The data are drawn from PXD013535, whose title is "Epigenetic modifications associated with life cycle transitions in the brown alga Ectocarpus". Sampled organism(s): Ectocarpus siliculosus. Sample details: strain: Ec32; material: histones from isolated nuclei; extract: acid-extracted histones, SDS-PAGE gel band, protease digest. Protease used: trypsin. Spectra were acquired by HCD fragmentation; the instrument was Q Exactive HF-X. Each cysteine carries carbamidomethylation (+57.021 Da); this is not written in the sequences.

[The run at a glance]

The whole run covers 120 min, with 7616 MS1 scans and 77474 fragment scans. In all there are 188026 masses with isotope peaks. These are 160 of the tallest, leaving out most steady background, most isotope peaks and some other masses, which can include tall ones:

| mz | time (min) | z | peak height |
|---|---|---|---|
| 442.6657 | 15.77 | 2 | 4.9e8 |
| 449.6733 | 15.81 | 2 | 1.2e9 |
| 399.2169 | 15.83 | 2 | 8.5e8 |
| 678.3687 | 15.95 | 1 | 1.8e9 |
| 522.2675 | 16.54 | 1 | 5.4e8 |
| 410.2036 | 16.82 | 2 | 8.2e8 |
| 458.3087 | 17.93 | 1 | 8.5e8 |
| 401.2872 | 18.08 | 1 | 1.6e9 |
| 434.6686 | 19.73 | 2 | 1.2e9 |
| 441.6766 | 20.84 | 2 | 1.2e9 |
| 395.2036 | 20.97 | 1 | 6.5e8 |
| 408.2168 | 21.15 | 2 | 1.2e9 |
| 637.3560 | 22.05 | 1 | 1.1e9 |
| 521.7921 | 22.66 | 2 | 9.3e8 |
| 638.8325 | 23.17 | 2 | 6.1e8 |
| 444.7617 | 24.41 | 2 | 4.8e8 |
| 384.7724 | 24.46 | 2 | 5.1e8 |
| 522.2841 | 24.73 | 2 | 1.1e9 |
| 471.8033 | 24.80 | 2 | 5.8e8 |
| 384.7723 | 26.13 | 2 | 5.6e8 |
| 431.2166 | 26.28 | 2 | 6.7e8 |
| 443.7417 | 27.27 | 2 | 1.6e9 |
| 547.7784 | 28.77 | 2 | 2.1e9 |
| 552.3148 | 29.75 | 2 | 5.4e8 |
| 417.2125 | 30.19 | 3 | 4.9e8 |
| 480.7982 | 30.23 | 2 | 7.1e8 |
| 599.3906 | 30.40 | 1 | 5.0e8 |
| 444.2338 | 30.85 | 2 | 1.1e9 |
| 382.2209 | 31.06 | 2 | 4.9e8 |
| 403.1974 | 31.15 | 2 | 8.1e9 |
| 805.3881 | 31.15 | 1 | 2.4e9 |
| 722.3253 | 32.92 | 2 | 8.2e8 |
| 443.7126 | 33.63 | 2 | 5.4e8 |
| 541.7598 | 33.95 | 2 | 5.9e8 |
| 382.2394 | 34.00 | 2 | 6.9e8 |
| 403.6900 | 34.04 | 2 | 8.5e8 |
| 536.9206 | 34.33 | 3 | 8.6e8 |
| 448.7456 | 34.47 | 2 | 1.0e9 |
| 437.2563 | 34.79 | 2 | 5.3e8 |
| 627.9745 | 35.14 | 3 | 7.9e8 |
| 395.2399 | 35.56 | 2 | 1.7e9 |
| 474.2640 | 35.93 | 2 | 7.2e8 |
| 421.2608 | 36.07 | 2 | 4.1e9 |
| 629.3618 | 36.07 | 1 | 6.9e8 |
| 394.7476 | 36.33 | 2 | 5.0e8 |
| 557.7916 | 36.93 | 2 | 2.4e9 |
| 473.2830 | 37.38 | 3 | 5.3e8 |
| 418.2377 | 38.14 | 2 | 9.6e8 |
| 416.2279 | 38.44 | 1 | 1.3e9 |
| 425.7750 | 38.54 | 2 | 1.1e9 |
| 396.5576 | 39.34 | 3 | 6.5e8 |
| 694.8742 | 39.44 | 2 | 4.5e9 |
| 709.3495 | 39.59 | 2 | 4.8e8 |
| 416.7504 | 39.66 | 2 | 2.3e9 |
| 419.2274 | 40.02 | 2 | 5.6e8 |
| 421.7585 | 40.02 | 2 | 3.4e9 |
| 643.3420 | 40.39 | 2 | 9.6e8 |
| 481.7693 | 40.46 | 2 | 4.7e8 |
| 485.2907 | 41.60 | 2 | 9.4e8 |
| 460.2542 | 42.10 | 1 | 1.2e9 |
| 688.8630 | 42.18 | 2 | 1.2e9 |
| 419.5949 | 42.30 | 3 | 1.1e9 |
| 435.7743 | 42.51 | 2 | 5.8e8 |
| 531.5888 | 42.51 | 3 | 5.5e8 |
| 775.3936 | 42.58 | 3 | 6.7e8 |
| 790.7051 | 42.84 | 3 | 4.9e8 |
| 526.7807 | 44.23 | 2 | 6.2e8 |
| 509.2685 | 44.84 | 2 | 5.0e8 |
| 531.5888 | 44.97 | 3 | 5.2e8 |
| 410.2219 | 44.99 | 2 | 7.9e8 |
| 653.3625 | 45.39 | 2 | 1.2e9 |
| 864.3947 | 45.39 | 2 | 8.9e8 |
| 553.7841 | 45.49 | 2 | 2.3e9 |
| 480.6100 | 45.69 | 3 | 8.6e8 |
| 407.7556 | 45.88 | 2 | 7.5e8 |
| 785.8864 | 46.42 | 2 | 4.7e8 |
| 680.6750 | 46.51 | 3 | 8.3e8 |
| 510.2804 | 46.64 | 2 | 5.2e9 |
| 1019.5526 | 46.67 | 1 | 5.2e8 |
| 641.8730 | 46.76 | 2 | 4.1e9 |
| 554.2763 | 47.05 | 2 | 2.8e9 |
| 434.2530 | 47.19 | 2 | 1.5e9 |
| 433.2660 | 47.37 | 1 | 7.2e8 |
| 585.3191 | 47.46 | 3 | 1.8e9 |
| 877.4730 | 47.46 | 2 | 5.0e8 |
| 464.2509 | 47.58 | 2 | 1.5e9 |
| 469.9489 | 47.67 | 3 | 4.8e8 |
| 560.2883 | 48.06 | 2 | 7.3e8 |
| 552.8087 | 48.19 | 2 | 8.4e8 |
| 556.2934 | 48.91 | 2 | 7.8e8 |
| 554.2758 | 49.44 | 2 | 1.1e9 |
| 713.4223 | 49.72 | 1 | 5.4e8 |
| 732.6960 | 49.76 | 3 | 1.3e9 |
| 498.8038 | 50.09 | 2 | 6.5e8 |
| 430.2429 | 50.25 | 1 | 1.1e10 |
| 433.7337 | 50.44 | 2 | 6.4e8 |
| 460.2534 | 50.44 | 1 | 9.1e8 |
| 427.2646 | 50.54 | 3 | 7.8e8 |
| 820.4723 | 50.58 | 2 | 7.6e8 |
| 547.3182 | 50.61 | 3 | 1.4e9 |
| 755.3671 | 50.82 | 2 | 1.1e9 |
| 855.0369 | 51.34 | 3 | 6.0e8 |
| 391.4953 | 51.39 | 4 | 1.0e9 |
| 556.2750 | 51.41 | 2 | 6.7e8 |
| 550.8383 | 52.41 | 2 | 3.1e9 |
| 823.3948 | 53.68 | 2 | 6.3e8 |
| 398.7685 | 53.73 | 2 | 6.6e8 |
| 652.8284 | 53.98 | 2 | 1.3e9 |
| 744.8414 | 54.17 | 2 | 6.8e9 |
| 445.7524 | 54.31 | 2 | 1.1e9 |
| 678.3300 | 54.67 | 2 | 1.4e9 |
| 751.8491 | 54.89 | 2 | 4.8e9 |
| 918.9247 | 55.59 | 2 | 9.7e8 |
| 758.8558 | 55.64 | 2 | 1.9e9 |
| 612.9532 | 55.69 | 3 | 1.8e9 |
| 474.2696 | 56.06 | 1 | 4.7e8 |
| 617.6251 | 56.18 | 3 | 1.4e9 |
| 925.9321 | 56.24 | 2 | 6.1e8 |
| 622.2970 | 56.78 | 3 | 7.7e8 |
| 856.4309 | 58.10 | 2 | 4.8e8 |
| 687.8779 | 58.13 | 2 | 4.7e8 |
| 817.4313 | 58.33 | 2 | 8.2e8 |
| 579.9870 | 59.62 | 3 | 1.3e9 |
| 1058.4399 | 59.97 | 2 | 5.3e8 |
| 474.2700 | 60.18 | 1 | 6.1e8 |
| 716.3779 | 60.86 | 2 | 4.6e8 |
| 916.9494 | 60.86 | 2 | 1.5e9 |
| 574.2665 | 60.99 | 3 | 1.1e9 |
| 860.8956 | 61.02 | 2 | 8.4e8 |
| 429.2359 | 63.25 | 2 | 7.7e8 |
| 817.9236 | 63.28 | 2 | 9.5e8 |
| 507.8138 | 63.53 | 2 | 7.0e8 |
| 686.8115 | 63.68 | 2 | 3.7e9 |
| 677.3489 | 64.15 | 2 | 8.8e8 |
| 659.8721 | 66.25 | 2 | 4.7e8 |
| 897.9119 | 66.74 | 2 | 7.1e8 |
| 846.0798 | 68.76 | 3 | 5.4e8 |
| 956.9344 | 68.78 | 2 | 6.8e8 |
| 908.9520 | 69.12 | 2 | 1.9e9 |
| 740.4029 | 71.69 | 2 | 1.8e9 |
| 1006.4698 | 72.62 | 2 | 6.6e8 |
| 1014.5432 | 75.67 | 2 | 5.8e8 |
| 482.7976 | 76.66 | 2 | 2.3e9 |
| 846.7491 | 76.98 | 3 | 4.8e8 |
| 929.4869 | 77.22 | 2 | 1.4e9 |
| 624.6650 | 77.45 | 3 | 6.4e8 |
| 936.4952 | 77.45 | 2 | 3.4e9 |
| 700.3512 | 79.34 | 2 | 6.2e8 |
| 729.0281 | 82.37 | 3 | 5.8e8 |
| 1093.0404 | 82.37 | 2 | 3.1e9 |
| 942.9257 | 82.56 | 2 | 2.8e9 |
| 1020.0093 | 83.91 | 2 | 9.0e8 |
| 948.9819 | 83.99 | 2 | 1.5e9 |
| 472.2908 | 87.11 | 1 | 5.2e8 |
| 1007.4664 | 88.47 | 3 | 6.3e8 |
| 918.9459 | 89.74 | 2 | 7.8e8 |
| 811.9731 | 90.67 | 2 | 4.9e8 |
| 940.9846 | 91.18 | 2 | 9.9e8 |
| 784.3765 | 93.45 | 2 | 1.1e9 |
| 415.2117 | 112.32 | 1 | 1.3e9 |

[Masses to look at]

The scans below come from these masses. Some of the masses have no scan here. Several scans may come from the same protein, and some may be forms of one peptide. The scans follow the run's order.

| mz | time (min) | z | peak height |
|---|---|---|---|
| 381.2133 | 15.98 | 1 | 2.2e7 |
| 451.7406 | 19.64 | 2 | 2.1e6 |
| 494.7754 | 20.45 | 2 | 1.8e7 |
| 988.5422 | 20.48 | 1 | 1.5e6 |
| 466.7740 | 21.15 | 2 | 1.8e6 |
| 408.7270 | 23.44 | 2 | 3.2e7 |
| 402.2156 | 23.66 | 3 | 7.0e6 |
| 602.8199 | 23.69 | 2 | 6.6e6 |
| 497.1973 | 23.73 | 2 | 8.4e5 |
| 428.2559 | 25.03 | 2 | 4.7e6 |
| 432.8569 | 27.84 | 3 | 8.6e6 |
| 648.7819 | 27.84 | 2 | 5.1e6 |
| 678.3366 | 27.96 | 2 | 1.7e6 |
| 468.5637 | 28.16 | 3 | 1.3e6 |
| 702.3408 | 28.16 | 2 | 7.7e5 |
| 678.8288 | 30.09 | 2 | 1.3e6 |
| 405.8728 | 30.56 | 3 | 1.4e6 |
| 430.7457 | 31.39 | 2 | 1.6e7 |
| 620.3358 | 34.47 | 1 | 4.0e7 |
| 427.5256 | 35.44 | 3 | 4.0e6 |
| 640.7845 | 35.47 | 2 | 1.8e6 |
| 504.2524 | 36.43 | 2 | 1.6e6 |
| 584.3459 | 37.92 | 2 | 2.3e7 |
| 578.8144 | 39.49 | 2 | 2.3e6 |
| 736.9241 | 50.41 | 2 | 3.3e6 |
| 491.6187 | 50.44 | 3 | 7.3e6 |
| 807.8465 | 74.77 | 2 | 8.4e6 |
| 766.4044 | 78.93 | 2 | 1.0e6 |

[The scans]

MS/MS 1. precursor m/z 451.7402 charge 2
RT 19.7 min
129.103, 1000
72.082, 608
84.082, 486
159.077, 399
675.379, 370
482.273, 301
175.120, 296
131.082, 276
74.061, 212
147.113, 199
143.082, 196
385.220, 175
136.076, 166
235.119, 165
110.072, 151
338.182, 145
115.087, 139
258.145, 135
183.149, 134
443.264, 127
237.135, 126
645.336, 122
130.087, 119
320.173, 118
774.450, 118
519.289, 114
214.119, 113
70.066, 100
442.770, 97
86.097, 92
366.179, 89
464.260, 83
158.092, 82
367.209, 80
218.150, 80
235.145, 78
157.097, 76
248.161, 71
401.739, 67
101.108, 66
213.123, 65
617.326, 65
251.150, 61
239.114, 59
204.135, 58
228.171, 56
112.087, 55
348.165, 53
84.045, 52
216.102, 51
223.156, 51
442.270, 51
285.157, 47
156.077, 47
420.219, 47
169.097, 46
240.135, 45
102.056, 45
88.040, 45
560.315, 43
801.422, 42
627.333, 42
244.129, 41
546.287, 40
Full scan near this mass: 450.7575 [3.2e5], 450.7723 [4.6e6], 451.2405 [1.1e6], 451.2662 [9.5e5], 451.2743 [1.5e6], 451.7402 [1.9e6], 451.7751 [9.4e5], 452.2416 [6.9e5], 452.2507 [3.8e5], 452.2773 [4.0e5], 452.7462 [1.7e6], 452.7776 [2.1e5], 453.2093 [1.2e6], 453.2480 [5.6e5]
Peak labels:
imm. P 70.066
imm. V 72.082
a1 74.061
imm. K-NH3 84.082
imm. K 101.108
imm. H 110.072
y1-H2O 129.103
y1-NH3 130.087
a2 131.082
imm. Y 136.076
y1 147.113
b2 159.077
b3-H2O 240.135
y2 248.161
b3 258.145
y3-H2O 367.209
y3 385.220
y4-H2O 464.260
y4 482.273
y5 645.336
y7 801.422
Hits:
1. TGVYPHTK (99%)
From: peptide-methionine (S)-S-oxide reductase (MSRA, D7FRP8)
Likely interfering peptide: KVGVVSSAR, 2+, precursor 451.78. Ions: y1 175.120, b2 228.171, y4 420.219, y5 519.289, y7 675.379, y8 774.450

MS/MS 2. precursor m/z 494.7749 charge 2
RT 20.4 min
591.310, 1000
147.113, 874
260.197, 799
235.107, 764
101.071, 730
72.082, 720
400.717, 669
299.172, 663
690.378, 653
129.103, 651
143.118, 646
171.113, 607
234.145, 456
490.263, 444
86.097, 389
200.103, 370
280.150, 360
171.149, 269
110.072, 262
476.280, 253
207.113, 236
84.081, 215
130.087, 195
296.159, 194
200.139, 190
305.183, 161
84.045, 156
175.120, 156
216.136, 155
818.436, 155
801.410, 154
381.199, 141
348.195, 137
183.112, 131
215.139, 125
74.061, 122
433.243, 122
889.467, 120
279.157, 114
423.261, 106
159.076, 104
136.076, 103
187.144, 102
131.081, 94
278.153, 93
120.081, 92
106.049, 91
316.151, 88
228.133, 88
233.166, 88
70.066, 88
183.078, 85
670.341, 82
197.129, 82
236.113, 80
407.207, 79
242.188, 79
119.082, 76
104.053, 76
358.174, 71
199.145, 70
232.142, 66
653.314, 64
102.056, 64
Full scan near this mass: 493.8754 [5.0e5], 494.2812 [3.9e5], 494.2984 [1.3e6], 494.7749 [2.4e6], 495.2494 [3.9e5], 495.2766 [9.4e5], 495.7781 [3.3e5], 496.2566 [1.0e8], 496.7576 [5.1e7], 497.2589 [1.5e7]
Peak labels:
imm. V 72.082
imm. T 74.061
imm. Q-NH3 84.045
imm. K-NH3 84.081
imm. Q 101.071
y1-H2O 129.103
y1-NH3 130.087
internal TG-CO 131.081
a2 143.118
y1 147.113
internal TG 159.076
b2 171.113
internal AQ 200.103
internal QV-CO 200.139
y2-H2O 216.136
internal QV 228.133
y2 234.145
y7²⁺ 296.159
b3 299.172
y3 305.183
y9-H2O²⁺ 400.717
y5 433.243
y6 490.263
y7 591.310
y8 690.378
y9-NH3 801.410
y9 818.436
y10 889.467
Hits:
1. VAQVTGGAASK (99%)
From: Ribosomal protein L35, isoform CRA_b (Esi_0026_0025, D8LJI2)

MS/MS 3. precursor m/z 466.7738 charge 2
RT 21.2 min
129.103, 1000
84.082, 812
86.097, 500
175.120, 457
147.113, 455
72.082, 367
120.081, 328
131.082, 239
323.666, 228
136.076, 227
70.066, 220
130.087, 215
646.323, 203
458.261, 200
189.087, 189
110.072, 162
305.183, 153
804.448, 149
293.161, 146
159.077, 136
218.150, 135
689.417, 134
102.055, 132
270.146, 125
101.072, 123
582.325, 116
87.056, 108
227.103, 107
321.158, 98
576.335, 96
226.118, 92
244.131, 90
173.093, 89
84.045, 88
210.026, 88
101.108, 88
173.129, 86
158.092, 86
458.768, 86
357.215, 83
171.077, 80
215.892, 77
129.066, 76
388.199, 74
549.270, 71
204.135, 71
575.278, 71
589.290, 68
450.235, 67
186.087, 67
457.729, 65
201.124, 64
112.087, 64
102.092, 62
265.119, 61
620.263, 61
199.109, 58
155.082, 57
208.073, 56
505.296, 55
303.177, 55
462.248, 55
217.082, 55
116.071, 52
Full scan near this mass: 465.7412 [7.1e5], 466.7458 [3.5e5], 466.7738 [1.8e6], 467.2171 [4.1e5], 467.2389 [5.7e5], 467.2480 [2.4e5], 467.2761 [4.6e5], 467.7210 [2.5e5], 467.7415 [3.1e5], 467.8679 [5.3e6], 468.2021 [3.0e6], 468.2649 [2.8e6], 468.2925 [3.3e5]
Peak labels:
imm. V 72.082
imm. K-NH3 84.082
imm. L/I 86.097
a1 101.108
y1-H2O 129.103
y1-NH3 130.087
y1 147.113
y2-NH3 201.124
y2 218.150
b2-H2O 226.118
b2-NH3 227.103
b2 244.131
y3 305.183
b3 357.215
precursor-NH3²⁺ 458.261
y5 505.296
y6 576.335
y7 689.417
y8 804.448
Hits:
1. KDLATVSAK (99%)
From: Vesicle coat complex COPI, beta sub-unit (Esi_0482_0024, D8LNJ0)

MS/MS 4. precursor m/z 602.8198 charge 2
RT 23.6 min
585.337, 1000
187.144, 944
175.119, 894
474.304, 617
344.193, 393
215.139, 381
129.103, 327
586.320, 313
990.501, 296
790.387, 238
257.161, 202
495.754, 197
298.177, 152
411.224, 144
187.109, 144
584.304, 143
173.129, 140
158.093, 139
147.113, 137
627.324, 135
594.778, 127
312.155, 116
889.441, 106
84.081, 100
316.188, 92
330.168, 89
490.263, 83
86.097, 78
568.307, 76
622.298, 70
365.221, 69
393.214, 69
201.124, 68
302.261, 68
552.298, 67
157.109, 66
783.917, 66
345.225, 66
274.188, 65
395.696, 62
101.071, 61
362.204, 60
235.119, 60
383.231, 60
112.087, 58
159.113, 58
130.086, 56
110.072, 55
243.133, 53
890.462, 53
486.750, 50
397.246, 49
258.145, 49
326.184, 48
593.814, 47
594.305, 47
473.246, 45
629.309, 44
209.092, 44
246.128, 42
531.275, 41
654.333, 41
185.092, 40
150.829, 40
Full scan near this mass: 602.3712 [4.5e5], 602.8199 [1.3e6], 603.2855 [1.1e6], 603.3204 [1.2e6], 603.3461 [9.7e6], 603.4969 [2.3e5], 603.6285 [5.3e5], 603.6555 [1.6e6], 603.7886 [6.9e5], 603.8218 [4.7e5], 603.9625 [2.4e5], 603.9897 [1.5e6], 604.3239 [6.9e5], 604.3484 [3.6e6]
Peak labels:
imm. K-NH3 84.081
imm. L/I 86.097
imm. Q 101.071
imm. H 110.072
y1-H2O 129.103
y1-NH3 130.086
y1 147.113
a2 187.144
b2 215.139
y2-H2O 257.161
y2-NH3 258.145
b3-H2O 298.177
b3 316.188
y3-H2O 344.193
y3 362.204
y6²⁺ 395.696
b4-H2O 397.246
y8-H2O²⁺ 486.750
y4 490.263
y8²⁺ 495.754
y9²⁺ 552.298
precursor-H2O²⁺ 593.814
precursor-NH3²⁺ 594.305
y5 627.324
y6 790.387
y8 990.501
Hits:
1. TLTVYHQSQK (99%)
From: Ribosomal protein L35, isoform CRA_b (Esi_0026_0025, D8LJI2)

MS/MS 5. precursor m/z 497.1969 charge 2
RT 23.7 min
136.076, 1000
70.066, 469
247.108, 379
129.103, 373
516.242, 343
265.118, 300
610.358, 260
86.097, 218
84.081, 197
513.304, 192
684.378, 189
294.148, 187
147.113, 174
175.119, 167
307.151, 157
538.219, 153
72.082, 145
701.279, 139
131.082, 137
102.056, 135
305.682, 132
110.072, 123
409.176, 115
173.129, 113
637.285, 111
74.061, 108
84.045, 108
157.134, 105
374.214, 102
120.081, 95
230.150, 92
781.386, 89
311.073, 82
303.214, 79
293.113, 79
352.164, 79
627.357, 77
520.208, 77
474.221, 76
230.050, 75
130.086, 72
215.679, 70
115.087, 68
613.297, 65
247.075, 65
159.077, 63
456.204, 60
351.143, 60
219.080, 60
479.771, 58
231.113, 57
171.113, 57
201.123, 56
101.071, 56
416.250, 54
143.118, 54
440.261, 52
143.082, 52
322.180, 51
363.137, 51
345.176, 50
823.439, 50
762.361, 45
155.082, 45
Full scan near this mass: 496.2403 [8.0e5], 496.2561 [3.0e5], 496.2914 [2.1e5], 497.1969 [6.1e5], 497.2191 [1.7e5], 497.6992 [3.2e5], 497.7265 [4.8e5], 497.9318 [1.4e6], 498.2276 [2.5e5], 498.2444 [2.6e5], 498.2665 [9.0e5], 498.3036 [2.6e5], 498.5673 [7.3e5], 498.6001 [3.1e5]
Peak labels:
imm. E-H2O 84.045
imm. K-NH3 84.081
a1 102.056
y1-H2O 129.103
y1-NH3 130.086
imm. Y 136.076
y1 147.113
y2-CH4SO 230.150
a2 265.118
b2 293.113
y2 294.148
y3-CH4SO 345.176
y5²⁺ 351.143
y3 409.176
y4-CH4SO 474.221
y4-H2O 520.208
y4 538.219
y5-CH4SO 637.285
y5 701.279
Hits:
1. EYYEDM[+15.9949]K (99%)
From: Ribosomal protein L35, isoform CRA_b (Esi_0026_0025, D8LJI2)
Likely interfering peptide: KDSGGAPPATPPPATK, 3+, precursor 497.93. Ions: y4 416.250, y5 513.304, b6 516.242, y6 610.358, b7 613.297, b9 781.386

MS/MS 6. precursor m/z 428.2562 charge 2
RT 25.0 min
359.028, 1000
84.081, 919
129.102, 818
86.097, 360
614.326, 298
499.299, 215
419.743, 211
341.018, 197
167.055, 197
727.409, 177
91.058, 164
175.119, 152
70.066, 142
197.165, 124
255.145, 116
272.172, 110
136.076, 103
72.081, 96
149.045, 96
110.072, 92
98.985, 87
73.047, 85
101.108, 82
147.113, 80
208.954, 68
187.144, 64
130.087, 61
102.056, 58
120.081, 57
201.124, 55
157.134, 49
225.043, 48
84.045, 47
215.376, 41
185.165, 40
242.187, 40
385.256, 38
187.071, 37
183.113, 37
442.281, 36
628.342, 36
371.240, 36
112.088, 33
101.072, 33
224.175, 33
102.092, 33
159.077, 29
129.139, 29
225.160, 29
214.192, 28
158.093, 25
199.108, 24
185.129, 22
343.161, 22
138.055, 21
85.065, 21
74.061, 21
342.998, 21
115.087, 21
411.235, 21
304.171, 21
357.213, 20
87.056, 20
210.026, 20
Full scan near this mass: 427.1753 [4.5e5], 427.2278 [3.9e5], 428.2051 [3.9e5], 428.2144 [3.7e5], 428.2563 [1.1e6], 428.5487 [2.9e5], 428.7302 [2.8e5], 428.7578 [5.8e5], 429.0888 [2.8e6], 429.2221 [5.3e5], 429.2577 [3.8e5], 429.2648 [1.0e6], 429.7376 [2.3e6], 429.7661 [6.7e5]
Peak labels:
imm. P 70.066
imm. K-NH3 84.081
imm. L/I 86.097
imm. N 87.056
a1 101.108
imm. R-NH3 112.088
y1-NH3 158.093
y1 175.119
a2 214.192
b2-H2O 224.175
b2-NH3 225.160
b2 242.187
y2-NH3 255.145
y2 272.172
internal LDN 343.161
b3 357.213
y3 385.256
precursor-NH3²⁺ 419.743
y4 499.299
y5 614.326
y6 727.409
Hits:
1. KLDNLPR (99%)
From: Ribosomal protein L35, isoform CRA_b (Esi_0026_0025, D8LJI2)

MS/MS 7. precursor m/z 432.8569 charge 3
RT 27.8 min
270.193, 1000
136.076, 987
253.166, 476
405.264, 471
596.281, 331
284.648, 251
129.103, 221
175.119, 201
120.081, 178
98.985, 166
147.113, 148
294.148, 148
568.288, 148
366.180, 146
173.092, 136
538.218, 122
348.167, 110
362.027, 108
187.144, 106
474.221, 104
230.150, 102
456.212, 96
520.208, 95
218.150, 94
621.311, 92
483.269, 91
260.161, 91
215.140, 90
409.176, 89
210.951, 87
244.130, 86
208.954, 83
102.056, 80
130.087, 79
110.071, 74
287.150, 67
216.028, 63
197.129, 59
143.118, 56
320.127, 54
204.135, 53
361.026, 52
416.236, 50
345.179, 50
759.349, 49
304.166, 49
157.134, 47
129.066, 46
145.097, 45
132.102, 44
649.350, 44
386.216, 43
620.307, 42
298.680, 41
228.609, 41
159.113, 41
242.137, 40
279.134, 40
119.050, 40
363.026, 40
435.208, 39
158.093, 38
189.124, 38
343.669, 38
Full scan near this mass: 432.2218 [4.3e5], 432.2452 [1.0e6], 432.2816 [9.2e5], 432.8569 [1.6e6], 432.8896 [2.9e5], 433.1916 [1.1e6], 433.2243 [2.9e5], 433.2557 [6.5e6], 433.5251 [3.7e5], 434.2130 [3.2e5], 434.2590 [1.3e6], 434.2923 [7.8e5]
Relative to scan 5, the neutral mass is about 303.17 Da heavier. Shared peaks include that scan's y1, y2, y3 and y4. Moved by the same mass: scan 5's b2 to 596.281 (b4 here).
Peak labels:
imm. E 102.056
imm. F 120.081
y1-H2O 129.103
y1-NH3 130.087
imm. Y 136.076
y1 147.113
y2-CH4SO 230.150
b2-NH3 287.150
y2 294.148
y3-CH4SO 345.179
y3 409.176
y4-CH4SO 474.221
y4-H2O 520.208
y4 538.218
a4 568.288
b4 596.281
b5 759.349
Hits:
1. FREYYEDM[+15.9949]K (99%)
From: Ribosomal protein L35, isoform CRA_b (Esi_0026_0025, D8LJI2)

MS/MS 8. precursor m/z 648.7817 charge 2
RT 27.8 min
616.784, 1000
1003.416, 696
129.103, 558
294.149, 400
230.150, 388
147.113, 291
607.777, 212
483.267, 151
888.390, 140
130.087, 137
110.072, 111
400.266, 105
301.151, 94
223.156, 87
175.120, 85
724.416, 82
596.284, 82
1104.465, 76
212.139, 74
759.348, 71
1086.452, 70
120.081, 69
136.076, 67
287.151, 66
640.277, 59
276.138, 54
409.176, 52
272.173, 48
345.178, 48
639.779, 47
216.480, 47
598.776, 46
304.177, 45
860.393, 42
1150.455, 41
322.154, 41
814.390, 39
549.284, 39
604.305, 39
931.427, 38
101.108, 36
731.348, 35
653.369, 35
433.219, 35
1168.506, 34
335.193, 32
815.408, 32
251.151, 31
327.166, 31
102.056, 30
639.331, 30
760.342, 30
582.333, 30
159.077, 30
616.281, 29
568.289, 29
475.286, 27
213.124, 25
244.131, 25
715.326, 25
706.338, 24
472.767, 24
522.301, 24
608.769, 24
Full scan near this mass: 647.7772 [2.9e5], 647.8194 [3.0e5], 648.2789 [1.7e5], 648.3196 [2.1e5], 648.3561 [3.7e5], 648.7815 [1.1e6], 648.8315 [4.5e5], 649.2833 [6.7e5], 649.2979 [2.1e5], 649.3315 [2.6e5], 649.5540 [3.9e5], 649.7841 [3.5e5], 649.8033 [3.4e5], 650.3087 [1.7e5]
Same neutral mass as scan 7, at another charge and at about the same time. The peaks in common include that scan's b4, b5, y1, y2 and y3.
Peak labels:
imm. K 101.108
imm. E 102.056
imm. F 120.081
y1-H2O 129.103
y1-NH3 130.087
imm. Y 136.076
y1 147.113
y2-CH4SO 230.150
y2-H2O 276.138
b2-NH3 287.151
y2 294.149
b2 304.177
y3-CH4SO 345.178
y3 409.176
b3 433.219
a4 568.289
b4 596.284
precursor-CH4SO²⁺ 616.784
precursor-H2O²⁺ 639.779
precursor-H2O²⁺ isotope 640.277
a5 731.348
b5 759.348
a6 860.393
b6 888.390
b7 1003.416
b8-CH4SO 1086.452
b8 1150.455
Hits:
1. FREYYEDM[+15.9949]K (99%)
From: Ribosomal protein L35, isoform CRA_b (Esi_0026_0025, D8LJI2)

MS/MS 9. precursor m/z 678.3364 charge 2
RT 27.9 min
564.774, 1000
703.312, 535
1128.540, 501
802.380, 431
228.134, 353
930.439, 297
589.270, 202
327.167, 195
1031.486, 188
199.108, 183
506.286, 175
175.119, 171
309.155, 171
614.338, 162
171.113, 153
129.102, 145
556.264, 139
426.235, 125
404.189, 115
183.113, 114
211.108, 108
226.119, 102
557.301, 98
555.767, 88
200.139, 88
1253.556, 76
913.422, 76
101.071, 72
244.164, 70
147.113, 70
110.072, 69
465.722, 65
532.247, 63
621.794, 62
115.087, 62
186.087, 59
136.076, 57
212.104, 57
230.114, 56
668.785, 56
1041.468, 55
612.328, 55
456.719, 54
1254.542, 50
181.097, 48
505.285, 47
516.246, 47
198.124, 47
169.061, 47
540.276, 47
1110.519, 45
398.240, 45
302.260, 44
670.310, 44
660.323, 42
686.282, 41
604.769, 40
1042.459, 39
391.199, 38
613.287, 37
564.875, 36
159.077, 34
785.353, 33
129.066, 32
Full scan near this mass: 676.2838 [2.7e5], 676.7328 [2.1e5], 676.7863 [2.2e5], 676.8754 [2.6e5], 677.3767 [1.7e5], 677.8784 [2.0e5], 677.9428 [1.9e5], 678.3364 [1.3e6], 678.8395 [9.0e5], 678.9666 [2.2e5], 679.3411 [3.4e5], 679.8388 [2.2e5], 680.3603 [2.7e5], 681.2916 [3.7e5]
Peak labels:
imm. Q 101.071
internal PT-CO 171.113
y1 175.119
internal PT-H2O 181.097
internal GQ 186.087
internal PT 199.108
a2 200.139
b2-NH3 211.108
internal NP 212.104
b2 228.134
internal TQ 230.114
internal PTQ-H2O 309.155
internal PTQ 327.167
a4 398.240
y4 404.189
b4 426.235
y9-H2O²⁺ 456.719
y9²⁺ 465.722
y10²⁺ 516.246
y5 532.247
internal PTQVN 540.276
y11-H2O²⁺ 555.767
y11-NH3²⁺ 556.264
y11²⁺ 564.774
y6 589.270
y12-NH3²⁺ 613.287
y12²⁺ 621.794
y7-NH3 686.282
y7 703.312
y8-NH3 785.353
y8 802.380
y9 930.439
y10 1031.486
y11-H2O 1110.519
y11 1128.540
Hits:
1. INPTQVNGQGGDR (99%)
From: peptide-methionine (S)-S-oxide reductase (MSRA, D7FRP8)

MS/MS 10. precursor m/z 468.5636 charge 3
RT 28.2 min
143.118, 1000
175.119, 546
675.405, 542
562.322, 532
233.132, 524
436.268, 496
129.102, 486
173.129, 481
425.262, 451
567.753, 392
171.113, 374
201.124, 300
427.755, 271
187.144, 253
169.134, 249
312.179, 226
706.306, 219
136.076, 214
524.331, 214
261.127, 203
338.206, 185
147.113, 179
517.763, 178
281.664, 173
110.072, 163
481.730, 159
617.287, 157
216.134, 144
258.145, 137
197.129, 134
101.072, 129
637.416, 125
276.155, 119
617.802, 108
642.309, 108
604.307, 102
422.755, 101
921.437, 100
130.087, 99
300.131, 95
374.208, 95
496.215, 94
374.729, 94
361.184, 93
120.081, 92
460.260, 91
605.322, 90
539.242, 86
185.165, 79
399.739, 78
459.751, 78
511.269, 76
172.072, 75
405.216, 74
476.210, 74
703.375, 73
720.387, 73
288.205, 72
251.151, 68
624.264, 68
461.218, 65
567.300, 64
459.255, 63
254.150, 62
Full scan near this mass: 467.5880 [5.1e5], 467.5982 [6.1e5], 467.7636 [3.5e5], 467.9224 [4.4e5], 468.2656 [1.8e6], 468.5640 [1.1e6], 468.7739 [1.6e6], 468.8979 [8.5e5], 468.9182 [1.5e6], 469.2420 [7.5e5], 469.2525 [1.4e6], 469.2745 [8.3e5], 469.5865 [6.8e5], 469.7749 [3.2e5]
Peak labels:
a2 143.118
b2 171.113
y1 175.119
y3 361.184
y4 476.210
y9²⁺ 481.730
y10²⁺ 539.242
y11²⁺ 567.753
y5 604.307
y12²⁺ 617.287
y6 703.375
Hits:
1. GLVGDGSDVKDGER (99%)
From: Vesicle coat complex COPI, beta sub-unit (Esi_0482_0024, D8LNJ0)

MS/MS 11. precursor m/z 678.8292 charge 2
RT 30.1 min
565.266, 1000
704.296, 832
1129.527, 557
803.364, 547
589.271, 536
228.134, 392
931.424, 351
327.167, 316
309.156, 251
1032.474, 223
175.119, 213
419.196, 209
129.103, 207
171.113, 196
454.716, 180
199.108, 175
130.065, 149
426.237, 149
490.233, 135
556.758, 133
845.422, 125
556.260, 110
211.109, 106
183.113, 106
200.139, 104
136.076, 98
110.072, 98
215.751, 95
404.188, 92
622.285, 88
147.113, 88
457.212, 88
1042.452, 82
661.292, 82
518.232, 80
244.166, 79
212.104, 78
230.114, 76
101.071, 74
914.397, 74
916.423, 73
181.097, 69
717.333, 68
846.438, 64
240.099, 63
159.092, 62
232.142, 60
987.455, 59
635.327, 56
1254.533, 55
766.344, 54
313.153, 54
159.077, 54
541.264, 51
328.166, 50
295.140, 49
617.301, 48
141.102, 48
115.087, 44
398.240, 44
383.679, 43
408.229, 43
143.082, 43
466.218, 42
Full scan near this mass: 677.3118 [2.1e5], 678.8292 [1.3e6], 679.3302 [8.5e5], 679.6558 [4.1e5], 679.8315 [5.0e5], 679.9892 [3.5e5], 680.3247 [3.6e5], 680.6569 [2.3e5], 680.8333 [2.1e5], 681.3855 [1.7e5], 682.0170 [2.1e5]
Relative to scan 9, the neutral mass is about 0.99 Da heavier. Recurring here: that scan's b2, b4, y1, y4 and y6. Shifted by that mass, divided by the ion's charge: scan 9's y7 to 704.296, y8 to 803.364, y9 to 931.424, y9²⁺ to 466.218, y10 to 1032.474.
Peak labels:
imm. Q 101.071
internal PT-CO 171.113
y1 175.119
internal PT-H2O 181.097
internal PT 199.108
a2 200.139
b2-NH3 211.109
internal NP 212.104
b2 228.134
internal TQ 230.114
y6²⁺ 295.140
internal PTQ-H2O 309.156
internal NPT 313.153
internal PTQ 327.167
a4 398.240
y4 404.188
b4-H2O 408.229
b4 426.237
y9-H2O²⁺ 457.212
y9²⁺ 466.218
internal PTQVN[+0.9840] 541.264
y11-H2O²⁺ 556.260
y11-NH3²⁺ 556.758
y11²⁺ 565.266
y6 589.271
y12²⁺ 622.285
y7 704.296
y8 803.364
y9-NH3 914.397
y9 931.424
y10 1032.474
y11 1129.527
Hits:
1. INPTQVN[+0.9840]GQGGDR (99%)
From: peptide-methionine (S)-S-oxide reductase (MSRA, D7FRP8)

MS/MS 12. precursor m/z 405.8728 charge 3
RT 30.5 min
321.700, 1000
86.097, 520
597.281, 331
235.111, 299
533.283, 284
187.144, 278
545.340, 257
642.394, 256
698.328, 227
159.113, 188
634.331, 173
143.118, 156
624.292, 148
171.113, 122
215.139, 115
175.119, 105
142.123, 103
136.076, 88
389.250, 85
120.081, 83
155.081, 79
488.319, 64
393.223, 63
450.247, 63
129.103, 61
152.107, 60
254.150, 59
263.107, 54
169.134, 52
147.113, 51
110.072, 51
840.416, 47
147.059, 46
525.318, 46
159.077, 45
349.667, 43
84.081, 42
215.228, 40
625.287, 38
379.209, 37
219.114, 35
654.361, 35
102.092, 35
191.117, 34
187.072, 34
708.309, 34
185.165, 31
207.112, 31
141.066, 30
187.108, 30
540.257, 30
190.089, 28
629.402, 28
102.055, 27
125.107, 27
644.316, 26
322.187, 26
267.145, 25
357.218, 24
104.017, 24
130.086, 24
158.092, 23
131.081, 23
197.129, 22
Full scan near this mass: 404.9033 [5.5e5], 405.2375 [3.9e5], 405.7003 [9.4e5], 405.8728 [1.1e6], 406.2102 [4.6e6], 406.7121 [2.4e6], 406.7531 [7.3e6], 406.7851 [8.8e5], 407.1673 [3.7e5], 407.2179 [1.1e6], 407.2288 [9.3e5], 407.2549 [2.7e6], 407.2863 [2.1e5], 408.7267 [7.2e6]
Peak labels: -
Hits: unknown

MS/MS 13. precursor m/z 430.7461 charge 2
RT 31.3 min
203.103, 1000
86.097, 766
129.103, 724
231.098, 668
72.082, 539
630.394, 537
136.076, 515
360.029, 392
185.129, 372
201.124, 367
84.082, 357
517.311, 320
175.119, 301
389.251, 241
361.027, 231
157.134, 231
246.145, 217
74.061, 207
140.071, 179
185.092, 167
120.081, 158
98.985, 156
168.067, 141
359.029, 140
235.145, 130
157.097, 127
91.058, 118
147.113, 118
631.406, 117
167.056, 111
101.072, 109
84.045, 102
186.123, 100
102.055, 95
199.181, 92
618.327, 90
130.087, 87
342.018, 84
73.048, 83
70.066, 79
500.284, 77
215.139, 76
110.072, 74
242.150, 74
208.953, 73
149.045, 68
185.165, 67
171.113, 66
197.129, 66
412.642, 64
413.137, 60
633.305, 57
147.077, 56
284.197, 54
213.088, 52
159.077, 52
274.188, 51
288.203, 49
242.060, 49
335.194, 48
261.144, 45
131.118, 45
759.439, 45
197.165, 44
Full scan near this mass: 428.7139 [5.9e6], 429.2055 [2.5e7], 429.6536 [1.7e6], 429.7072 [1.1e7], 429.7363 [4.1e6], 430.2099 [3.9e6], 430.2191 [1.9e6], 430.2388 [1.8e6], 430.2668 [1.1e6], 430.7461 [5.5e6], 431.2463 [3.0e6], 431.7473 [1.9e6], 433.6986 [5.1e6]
Peak labels:
a1 74.061
imm. E-H2O 84.045
imm. L/I 86.097
imm. Q 101.072
imm. E 102.055
y1 175.119
a2 203.103
b2-H2O 213.088
b2 231.098
y2 288.203
y3 389.251
y4-NH3 500.284
y4 517.311
y5 630.394
y6 759.439
Hits:
1. TELQTLR (99%)
From: Ribosomal protein L35, isoform CRA_b (Esi_0026_0025, D8LJI2)

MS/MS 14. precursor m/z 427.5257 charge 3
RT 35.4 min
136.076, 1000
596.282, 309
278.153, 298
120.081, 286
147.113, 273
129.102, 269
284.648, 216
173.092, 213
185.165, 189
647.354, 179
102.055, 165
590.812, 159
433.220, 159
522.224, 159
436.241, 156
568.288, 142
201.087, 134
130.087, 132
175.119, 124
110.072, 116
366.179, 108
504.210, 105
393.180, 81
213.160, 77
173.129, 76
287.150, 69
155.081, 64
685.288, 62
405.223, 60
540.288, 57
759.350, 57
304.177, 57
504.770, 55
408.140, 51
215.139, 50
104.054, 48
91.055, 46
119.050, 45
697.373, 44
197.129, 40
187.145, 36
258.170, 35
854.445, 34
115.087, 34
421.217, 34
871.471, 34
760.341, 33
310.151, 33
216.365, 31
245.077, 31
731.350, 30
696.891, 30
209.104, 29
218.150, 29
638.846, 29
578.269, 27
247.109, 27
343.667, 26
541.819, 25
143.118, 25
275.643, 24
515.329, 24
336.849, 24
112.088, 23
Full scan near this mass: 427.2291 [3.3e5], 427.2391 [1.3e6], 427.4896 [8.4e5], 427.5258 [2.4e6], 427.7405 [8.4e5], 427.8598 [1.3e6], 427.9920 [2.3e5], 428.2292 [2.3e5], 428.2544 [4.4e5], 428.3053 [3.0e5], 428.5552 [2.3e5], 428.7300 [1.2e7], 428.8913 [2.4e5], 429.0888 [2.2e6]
Compared with scan 8, the neutral mass is about 15.99 Da lighter. Recurring here: that scan's b2, b3, b4, b5 and y1. Shifted by that mass: scan 8's y2 to 278.153, y3 to 393.180.
Peak labels:
imm. E 102.055
imm. M 104.054
imm. R-NH3 112.088
imm. F 120.081
y1-H2O 129.102
y1-NH3 130.087
imm. Y 136.076
y1 147.113
internal ED 245.077
y2 278.153
b2-NH3 287.150
b2 304.177
y3 393.180
a3 405.223
internal YED 408.140
b3 433.220
y4-H2O 504.210
y4 522.224
a4 568.288
b4-H2O 578.269
b4 596.282
y5 685.288
a5 731.350
b5 759.350
Hits:
1. FREYYEDMK (99%)
From: Ribosomal protein L35, isoform CRA_b (Esi_0026_0025, D8LJI2)

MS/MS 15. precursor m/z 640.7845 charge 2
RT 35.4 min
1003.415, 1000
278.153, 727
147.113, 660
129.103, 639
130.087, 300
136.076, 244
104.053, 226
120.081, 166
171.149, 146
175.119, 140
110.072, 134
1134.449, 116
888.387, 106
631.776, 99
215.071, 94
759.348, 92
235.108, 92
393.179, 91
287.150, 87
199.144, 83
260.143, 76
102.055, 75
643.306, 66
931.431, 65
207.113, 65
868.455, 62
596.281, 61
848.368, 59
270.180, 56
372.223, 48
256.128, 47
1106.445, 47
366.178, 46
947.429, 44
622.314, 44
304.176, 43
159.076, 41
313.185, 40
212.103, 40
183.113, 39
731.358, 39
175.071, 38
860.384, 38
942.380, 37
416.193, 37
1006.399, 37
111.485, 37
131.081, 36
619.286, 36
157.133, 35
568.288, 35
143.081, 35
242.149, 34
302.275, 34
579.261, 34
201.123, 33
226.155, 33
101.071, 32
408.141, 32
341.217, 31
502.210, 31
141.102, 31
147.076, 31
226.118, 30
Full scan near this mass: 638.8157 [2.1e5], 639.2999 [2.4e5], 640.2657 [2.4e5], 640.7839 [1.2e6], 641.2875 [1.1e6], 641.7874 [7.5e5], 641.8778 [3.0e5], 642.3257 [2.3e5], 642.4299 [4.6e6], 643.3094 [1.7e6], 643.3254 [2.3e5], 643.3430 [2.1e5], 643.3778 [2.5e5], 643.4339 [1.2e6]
Same neutral mass as scan 14, in a different charge state and at about the same time. Shared peaks include scan 14's b2, b4, b5, y1, y2 and y3.
Peak labels:
imm. E 102.055
imm. M 104.053
imm. F 120.081
y1-H2O 129.103
y1-NH3 130.087
imm. Y 136.076
y1 147.113
y2-H2O 260.143
y2 278.153
b2-NH3 287.150
b2 304.176
y3 393.179
internal YED 408.141
b3-NH3 416.193
b7²⁺ 502.210
a4 568.288
b4-NH3 579.261
b4 596.281
precursor-H2O²⁺ 631.776
b5 759.348
b6 888.387
b7 1003.415
b8 1134.449
Hits:
1. FREYYEDMK (99%)
From: Ribosomal protein L35, isoform CRA_b (Esi_0026_0025, D8LJI2)

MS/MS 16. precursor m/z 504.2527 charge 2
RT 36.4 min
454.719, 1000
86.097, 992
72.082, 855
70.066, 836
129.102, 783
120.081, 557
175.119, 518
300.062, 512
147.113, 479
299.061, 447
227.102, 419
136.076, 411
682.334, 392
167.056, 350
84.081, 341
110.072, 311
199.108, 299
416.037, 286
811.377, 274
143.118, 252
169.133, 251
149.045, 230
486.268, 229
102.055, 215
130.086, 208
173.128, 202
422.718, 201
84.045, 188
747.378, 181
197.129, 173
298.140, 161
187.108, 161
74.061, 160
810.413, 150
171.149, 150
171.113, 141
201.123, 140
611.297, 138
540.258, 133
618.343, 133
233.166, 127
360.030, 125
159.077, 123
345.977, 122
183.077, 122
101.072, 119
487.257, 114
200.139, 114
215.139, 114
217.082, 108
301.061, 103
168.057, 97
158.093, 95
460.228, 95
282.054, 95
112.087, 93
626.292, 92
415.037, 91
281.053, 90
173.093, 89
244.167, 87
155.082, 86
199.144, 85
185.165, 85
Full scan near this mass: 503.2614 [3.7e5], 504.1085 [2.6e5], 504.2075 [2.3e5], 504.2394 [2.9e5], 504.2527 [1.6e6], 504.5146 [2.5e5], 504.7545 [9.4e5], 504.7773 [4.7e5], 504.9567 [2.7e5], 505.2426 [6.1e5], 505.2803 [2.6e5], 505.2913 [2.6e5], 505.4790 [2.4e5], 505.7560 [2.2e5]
Peak labels:
imm. P 70.066
imm. V 72.082
imm. E-H2O 84.045
imm. E 102.055
imm. R-NH3 112.087
imm. F 120.081
y1-NH3 158.093
a2 169.133
y1 175.119
b2 197.129
internal PEA 298.140
y8-CH4SO²⁺ 422.718
y8²⁺ 454.719
y4 540.258
y5 611.297
y6 682.334
y7-CH4SO 747.378
y7 811.377
Hits:
1. VPEAAFM[+15.9949]AR (99%)
From: Vesicle coat complex COPI, beta sub-unit (Esi_0482_0024, D8LNJ0)

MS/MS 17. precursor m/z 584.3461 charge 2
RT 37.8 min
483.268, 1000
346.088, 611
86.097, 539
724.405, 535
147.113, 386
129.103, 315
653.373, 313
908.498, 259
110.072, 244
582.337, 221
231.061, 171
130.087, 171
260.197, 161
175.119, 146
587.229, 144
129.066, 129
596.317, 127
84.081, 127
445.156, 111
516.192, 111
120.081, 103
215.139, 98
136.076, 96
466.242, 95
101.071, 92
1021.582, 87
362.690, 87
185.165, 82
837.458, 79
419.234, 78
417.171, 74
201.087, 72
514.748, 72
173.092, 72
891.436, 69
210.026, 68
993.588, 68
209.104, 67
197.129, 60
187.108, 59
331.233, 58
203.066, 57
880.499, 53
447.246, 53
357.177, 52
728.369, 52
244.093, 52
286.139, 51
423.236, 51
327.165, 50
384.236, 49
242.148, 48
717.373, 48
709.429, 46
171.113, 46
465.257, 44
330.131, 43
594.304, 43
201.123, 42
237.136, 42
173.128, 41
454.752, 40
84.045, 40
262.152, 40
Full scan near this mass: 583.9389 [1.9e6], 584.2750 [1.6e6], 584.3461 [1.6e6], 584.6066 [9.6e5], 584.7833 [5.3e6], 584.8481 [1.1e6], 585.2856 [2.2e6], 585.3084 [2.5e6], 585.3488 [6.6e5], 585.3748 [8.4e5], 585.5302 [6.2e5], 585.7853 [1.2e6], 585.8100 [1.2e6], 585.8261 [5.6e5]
Peak labels:
imm. Q-NH3 84.045
imm. K-NH3 84.081
imm. L/I 86.097
imm. Q 101.071
y1-H2O 129.103
y1-NH3 130.087
y1 147.113
y2 260.197
y3 331.233
internal DQL 357.177
b6²⁺ 362.690
b3 384.236
b7²⁺ 419.234
b8²⁺ 454.752
b5 596.317
b7 837.458
y8-H2O 880.499
b8 908.498
a9 993.588
b9 1021.582
Hits:
1. RLNPDQLAIK (99%)
From: Ribosomal protein L35, isoform CRA_b (Esi_0026_0025, D8LJI2)
Likely interfering peptide: DDDVAAVPPGGR, 2+, precursor 584.78. Ions: y1 175.119, b2 231.061, b3 346.088, b4 445.156, y5 483.268, b5 516.192, y6 582.337, b6 587.229, y7 653.373

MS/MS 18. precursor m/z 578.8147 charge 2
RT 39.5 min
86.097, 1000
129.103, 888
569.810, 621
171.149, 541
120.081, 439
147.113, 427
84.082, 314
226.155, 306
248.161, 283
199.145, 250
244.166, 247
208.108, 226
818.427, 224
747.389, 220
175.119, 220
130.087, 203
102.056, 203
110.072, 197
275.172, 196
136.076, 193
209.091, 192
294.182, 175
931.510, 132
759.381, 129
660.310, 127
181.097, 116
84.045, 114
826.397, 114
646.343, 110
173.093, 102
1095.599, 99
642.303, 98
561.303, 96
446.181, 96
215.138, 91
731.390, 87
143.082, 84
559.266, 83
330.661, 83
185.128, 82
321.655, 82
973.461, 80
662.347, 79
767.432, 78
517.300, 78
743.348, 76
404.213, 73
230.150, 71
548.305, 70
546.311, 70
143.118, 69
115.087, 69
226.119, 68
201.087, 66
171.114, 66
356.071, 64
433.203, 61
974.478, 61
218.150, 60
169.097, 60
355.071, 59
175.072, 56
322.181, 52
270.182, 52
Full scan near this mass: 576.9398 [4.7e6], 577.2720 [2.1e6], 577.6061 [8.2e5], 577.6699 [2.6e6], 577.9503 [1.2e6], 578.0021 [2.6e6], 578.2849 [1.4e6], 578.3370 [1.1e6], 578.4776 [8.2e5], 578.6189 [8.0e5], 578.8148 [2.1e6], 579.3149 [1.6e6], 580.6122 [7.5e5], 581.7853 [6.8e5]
Peak labels:
imm. E-H2O 84.045
imm. K-NH3 84.082
imm. L/I 86.097
imm. E 102.056
y1-H2O 129.103
y1-NH3 130.087
y1 147.113
b2-H2O 208.108
b2-NH3 209.091
y2 218.150
b2 226.119
y3 275.172
y4 404.213
y5 517.300
precursor-H2O²⁺ 569.810
y6 646.343
y7 747.389
y8 818.427
y9 931.510
Hits:
1. QPIATEIEGAK (99%)
From: peptide-methionine (S)-S-oxide reductase (MSRA, D7FRP8)

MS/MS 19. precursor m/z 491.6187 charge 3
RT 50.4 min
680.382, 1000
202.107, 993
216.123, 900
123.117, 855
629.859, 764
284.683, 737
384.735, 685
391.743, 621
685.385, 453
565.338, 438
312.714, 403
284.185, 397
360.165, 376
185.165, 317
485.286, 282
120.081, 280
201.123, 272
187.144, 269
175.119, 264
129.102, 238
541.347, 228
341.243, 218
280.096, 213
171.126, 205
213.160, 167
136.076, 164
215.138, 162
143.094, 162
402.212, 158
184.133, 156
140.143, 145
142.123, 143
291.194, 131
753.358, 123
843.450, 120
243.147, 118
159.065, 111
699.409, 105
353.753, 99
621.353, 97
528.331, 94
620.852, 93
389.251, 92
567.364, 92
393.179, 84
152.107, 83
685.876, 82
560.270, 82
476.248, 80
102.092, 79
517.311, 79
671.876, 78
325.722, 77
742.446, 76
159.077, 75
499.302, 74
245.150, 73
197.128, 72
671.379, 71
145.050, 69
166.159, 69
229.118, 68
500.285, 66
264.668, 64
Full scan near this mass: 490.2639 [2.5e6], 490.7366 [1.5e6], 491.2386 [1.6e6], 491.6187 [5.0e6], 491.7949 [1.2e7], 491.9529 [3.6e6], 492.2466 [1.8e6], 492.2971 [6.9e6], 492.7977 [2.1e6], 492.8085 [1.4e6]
Relative to scan 13, the neutral mass is about 612.36 Da heavier. Shared peaks include that scan's y1, y3 and y4. Moved by the same mass: scan 13's b2 to 843.450 (b7 here).
Peak labels:
y1 175.119
a2 187.144
b2-H2O 197.128
b2 215.138
y3 389.251
y4-H2O 499.302
y4-NH3 500.285
y4 517.311
y9²⁺ 565.338
y10-H2O²⁺ 620.852
y10-H2O²⁺ isotope 621.353
y10²⁺ 629.859
y11-H2O²⁺ 671.379
y11-NH3²⁺ 671.876
y11²⁺ 680.382
b7 843.450
Hits:
1. LTELRTELQTLR (99%)
From: Ribosomal protein L35, isoform CRA_b (Esi_0026_0025, D8LJI2)

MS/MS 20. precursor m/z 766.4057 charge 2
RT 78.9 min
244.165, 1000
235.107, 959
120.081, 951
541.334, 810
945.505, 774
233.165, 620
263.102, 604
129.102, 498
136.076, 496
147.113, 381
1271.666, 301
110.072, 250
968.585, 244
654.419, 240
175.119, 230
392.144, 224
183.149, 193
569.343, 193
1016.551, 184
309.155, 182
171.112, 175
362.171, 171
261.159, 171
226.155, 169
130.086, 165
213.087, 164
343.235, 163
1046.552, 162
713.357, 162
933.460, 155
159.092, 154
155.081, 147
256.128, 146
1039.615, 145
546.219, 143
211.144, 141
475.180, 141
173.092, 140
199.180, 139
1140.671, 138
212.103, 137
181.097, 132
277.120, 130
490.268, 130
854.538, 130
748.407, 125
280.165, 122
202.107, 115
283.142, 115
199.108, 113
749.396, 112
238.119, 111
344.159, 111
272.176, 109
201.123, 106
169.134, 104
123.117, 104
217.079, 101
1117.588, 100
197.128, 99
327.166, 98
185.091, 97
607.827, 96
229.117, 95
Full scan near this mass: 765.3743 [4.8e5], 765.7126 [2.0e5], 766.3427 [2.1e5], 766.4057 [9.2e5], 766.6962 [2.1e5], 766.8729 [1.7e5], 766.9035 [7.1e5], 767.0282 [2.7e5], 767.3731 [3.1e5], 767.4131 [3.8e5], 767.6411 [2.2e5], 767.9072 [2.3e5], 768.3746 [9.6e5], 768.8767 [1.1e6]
Peak labels:
imm. F 120.081
y1-H2O 129.102
y1-NH3 130.086
y1 147.113
internal TA-H2O 155.081
internal TA 173.092
internal LP-CO 183.149
internal PS 185.091
internal SI 201.123
internal LP 211.144
y2-H2O 226.155
a2 235.107
y2 244.165
b2 263.102
internal FE 277.120
b3 392.144
b4-H2O 475.180
y5 541.334
b5-H2O 546.219
y6 654.419
y8 854.538
y9 968.585
y10 1039.615
y11 1140.671
Hits:
1. DFETANSILPSIPK (99%)
From: Vesicle coat complex COPI, beta sub-unit (Esi_0482_0024, D8LNJ0)

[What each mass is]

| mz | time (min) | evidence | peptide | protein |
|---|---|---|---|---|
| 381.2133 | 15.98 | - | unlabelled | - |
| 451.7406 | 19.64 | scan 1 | TGVYPHTK | MSRA |
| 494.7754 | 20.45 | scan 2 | VAQVTGGAASK | Ribosomal protein L35, isoform CRA_b (D8LJI2) |
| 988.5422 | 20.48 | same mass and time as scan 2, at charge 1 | VAQVTGGAASK | Ribosomal protein L35, isoform CRA_b (D8LJI2) |
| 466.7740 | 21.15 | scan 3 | KDLATVSAK | Vesicle coat complex COPI, beta sub-unit (D8LNJ0) |
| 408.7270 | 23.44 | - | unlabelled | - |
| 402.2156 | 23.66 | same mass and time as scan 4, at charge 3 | TLTVYHQSQK | Ribosomal protein L35, isoform CRA_b (D8LJI2) |
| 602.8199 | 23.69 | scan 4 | TLTVYHQSQK | Ribosomal protein L35, isoform CRA_b (D8LJI2) |
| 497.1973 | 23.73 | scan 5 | EYYEDM[+15.9949]K | Ribosomal protein L35, isoform CRA_b (D8LJI2) |
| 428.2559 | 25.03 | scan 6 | KLDNLPR | Ribosomal protein L35, isoform CRA_b (D8LJI2) |
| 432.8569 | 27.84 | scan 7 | FREYYEDM[+15.9949]K | Ribosomal protein L35, isoform CRA_b (D8LJI2) |
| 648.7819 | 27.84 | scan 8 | FREYYEDM[+15.9949]K | Ribosomal protein L35, isoform CRA_b (D8LJI2) |
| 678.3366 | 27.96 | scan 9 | INPTQVNGQGGDR | MSRA |
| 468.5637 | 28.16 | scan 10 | GLVGDGSDVKDGER | Vesicle coat complex COPI, beta sub-unit (D8LNJ0) |
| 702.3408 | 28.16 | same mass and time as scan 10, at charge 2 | GLVGDGSDVKDGER | Vesicle coat complex COPI, beta sub-unit (D8LNJ0) |
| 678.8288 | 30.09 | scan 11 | INPTQVN[+0.9840]GQGGDR | MSRA |
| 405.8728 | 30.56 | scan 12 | unlabelled | - |
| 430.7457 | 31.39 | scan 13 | TELQTLR | Ribosomal protein L35, isoform CRA_b (D8LJI2) |
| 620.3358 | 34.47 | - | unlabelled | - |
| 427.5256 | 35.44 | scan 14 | FREYYEDMK | Ribosomal protein L35, isoform CRA_b (D8LJI2) |
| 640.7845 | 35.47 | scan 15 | FREYYEDMK | Ribosomal protein L35, isoform CRA_b (D8LJI2) |
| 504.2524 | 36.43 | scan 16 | VPEAAFM[+15.9949]AR | Vesicle coat complex COPI, beta sub-unit (D8LNJ0) |
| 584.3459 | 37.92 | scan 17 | RLNPDQLAIK | Ribosomal protein L35, isoform CRA_b (D8LJI2) |
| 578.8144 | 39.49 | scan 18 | QPIATEIEGAK | MSRA |
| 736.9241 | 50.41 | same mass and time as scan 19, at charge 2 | LTELRTELQTLR | Ribosomal protein L35, isoform CRA_b (D8LJI2) |
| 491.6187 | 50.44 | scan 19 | LTELRTELQTLR | Ribosomal protein L35, isoform CRA_b (D8LJI2) |
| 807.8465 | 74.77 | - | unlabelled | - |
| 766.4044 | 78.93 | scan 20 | DFETANSILPSIPK | Vesicle coat complex COPI, beta sub-unit (D8LNJ0) |

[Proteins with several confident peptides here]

- Scans 1, 9, 11 and 18: 3 peptides of peptide-methionine (S)-S-oxide reductase (MSRA, D7FRP8). These scans cover residues 194-206, 212-219 and 238-248 of its 285 residues.
- Scans 2, 4, 5, 6, 7, 8, 13, 14, 15, 17 and 19: 8 peptides of Ribosomal protein L35, isoform CRA_b (Esi_0026_0025, D8LJI2). These scans cover residues 21-43, 57-66, 69-77, 94-103 and 110-116 of its 123 residues.
- Scans 3, 10, 16 and 20: 4 peptides of Vesicle coat complex COPI, beta sub-unit (Esi_0482_0024, D8LNJ0). These scans cover residues 146-159, 227-240, 318-326 and 342-350 of its 372 residues.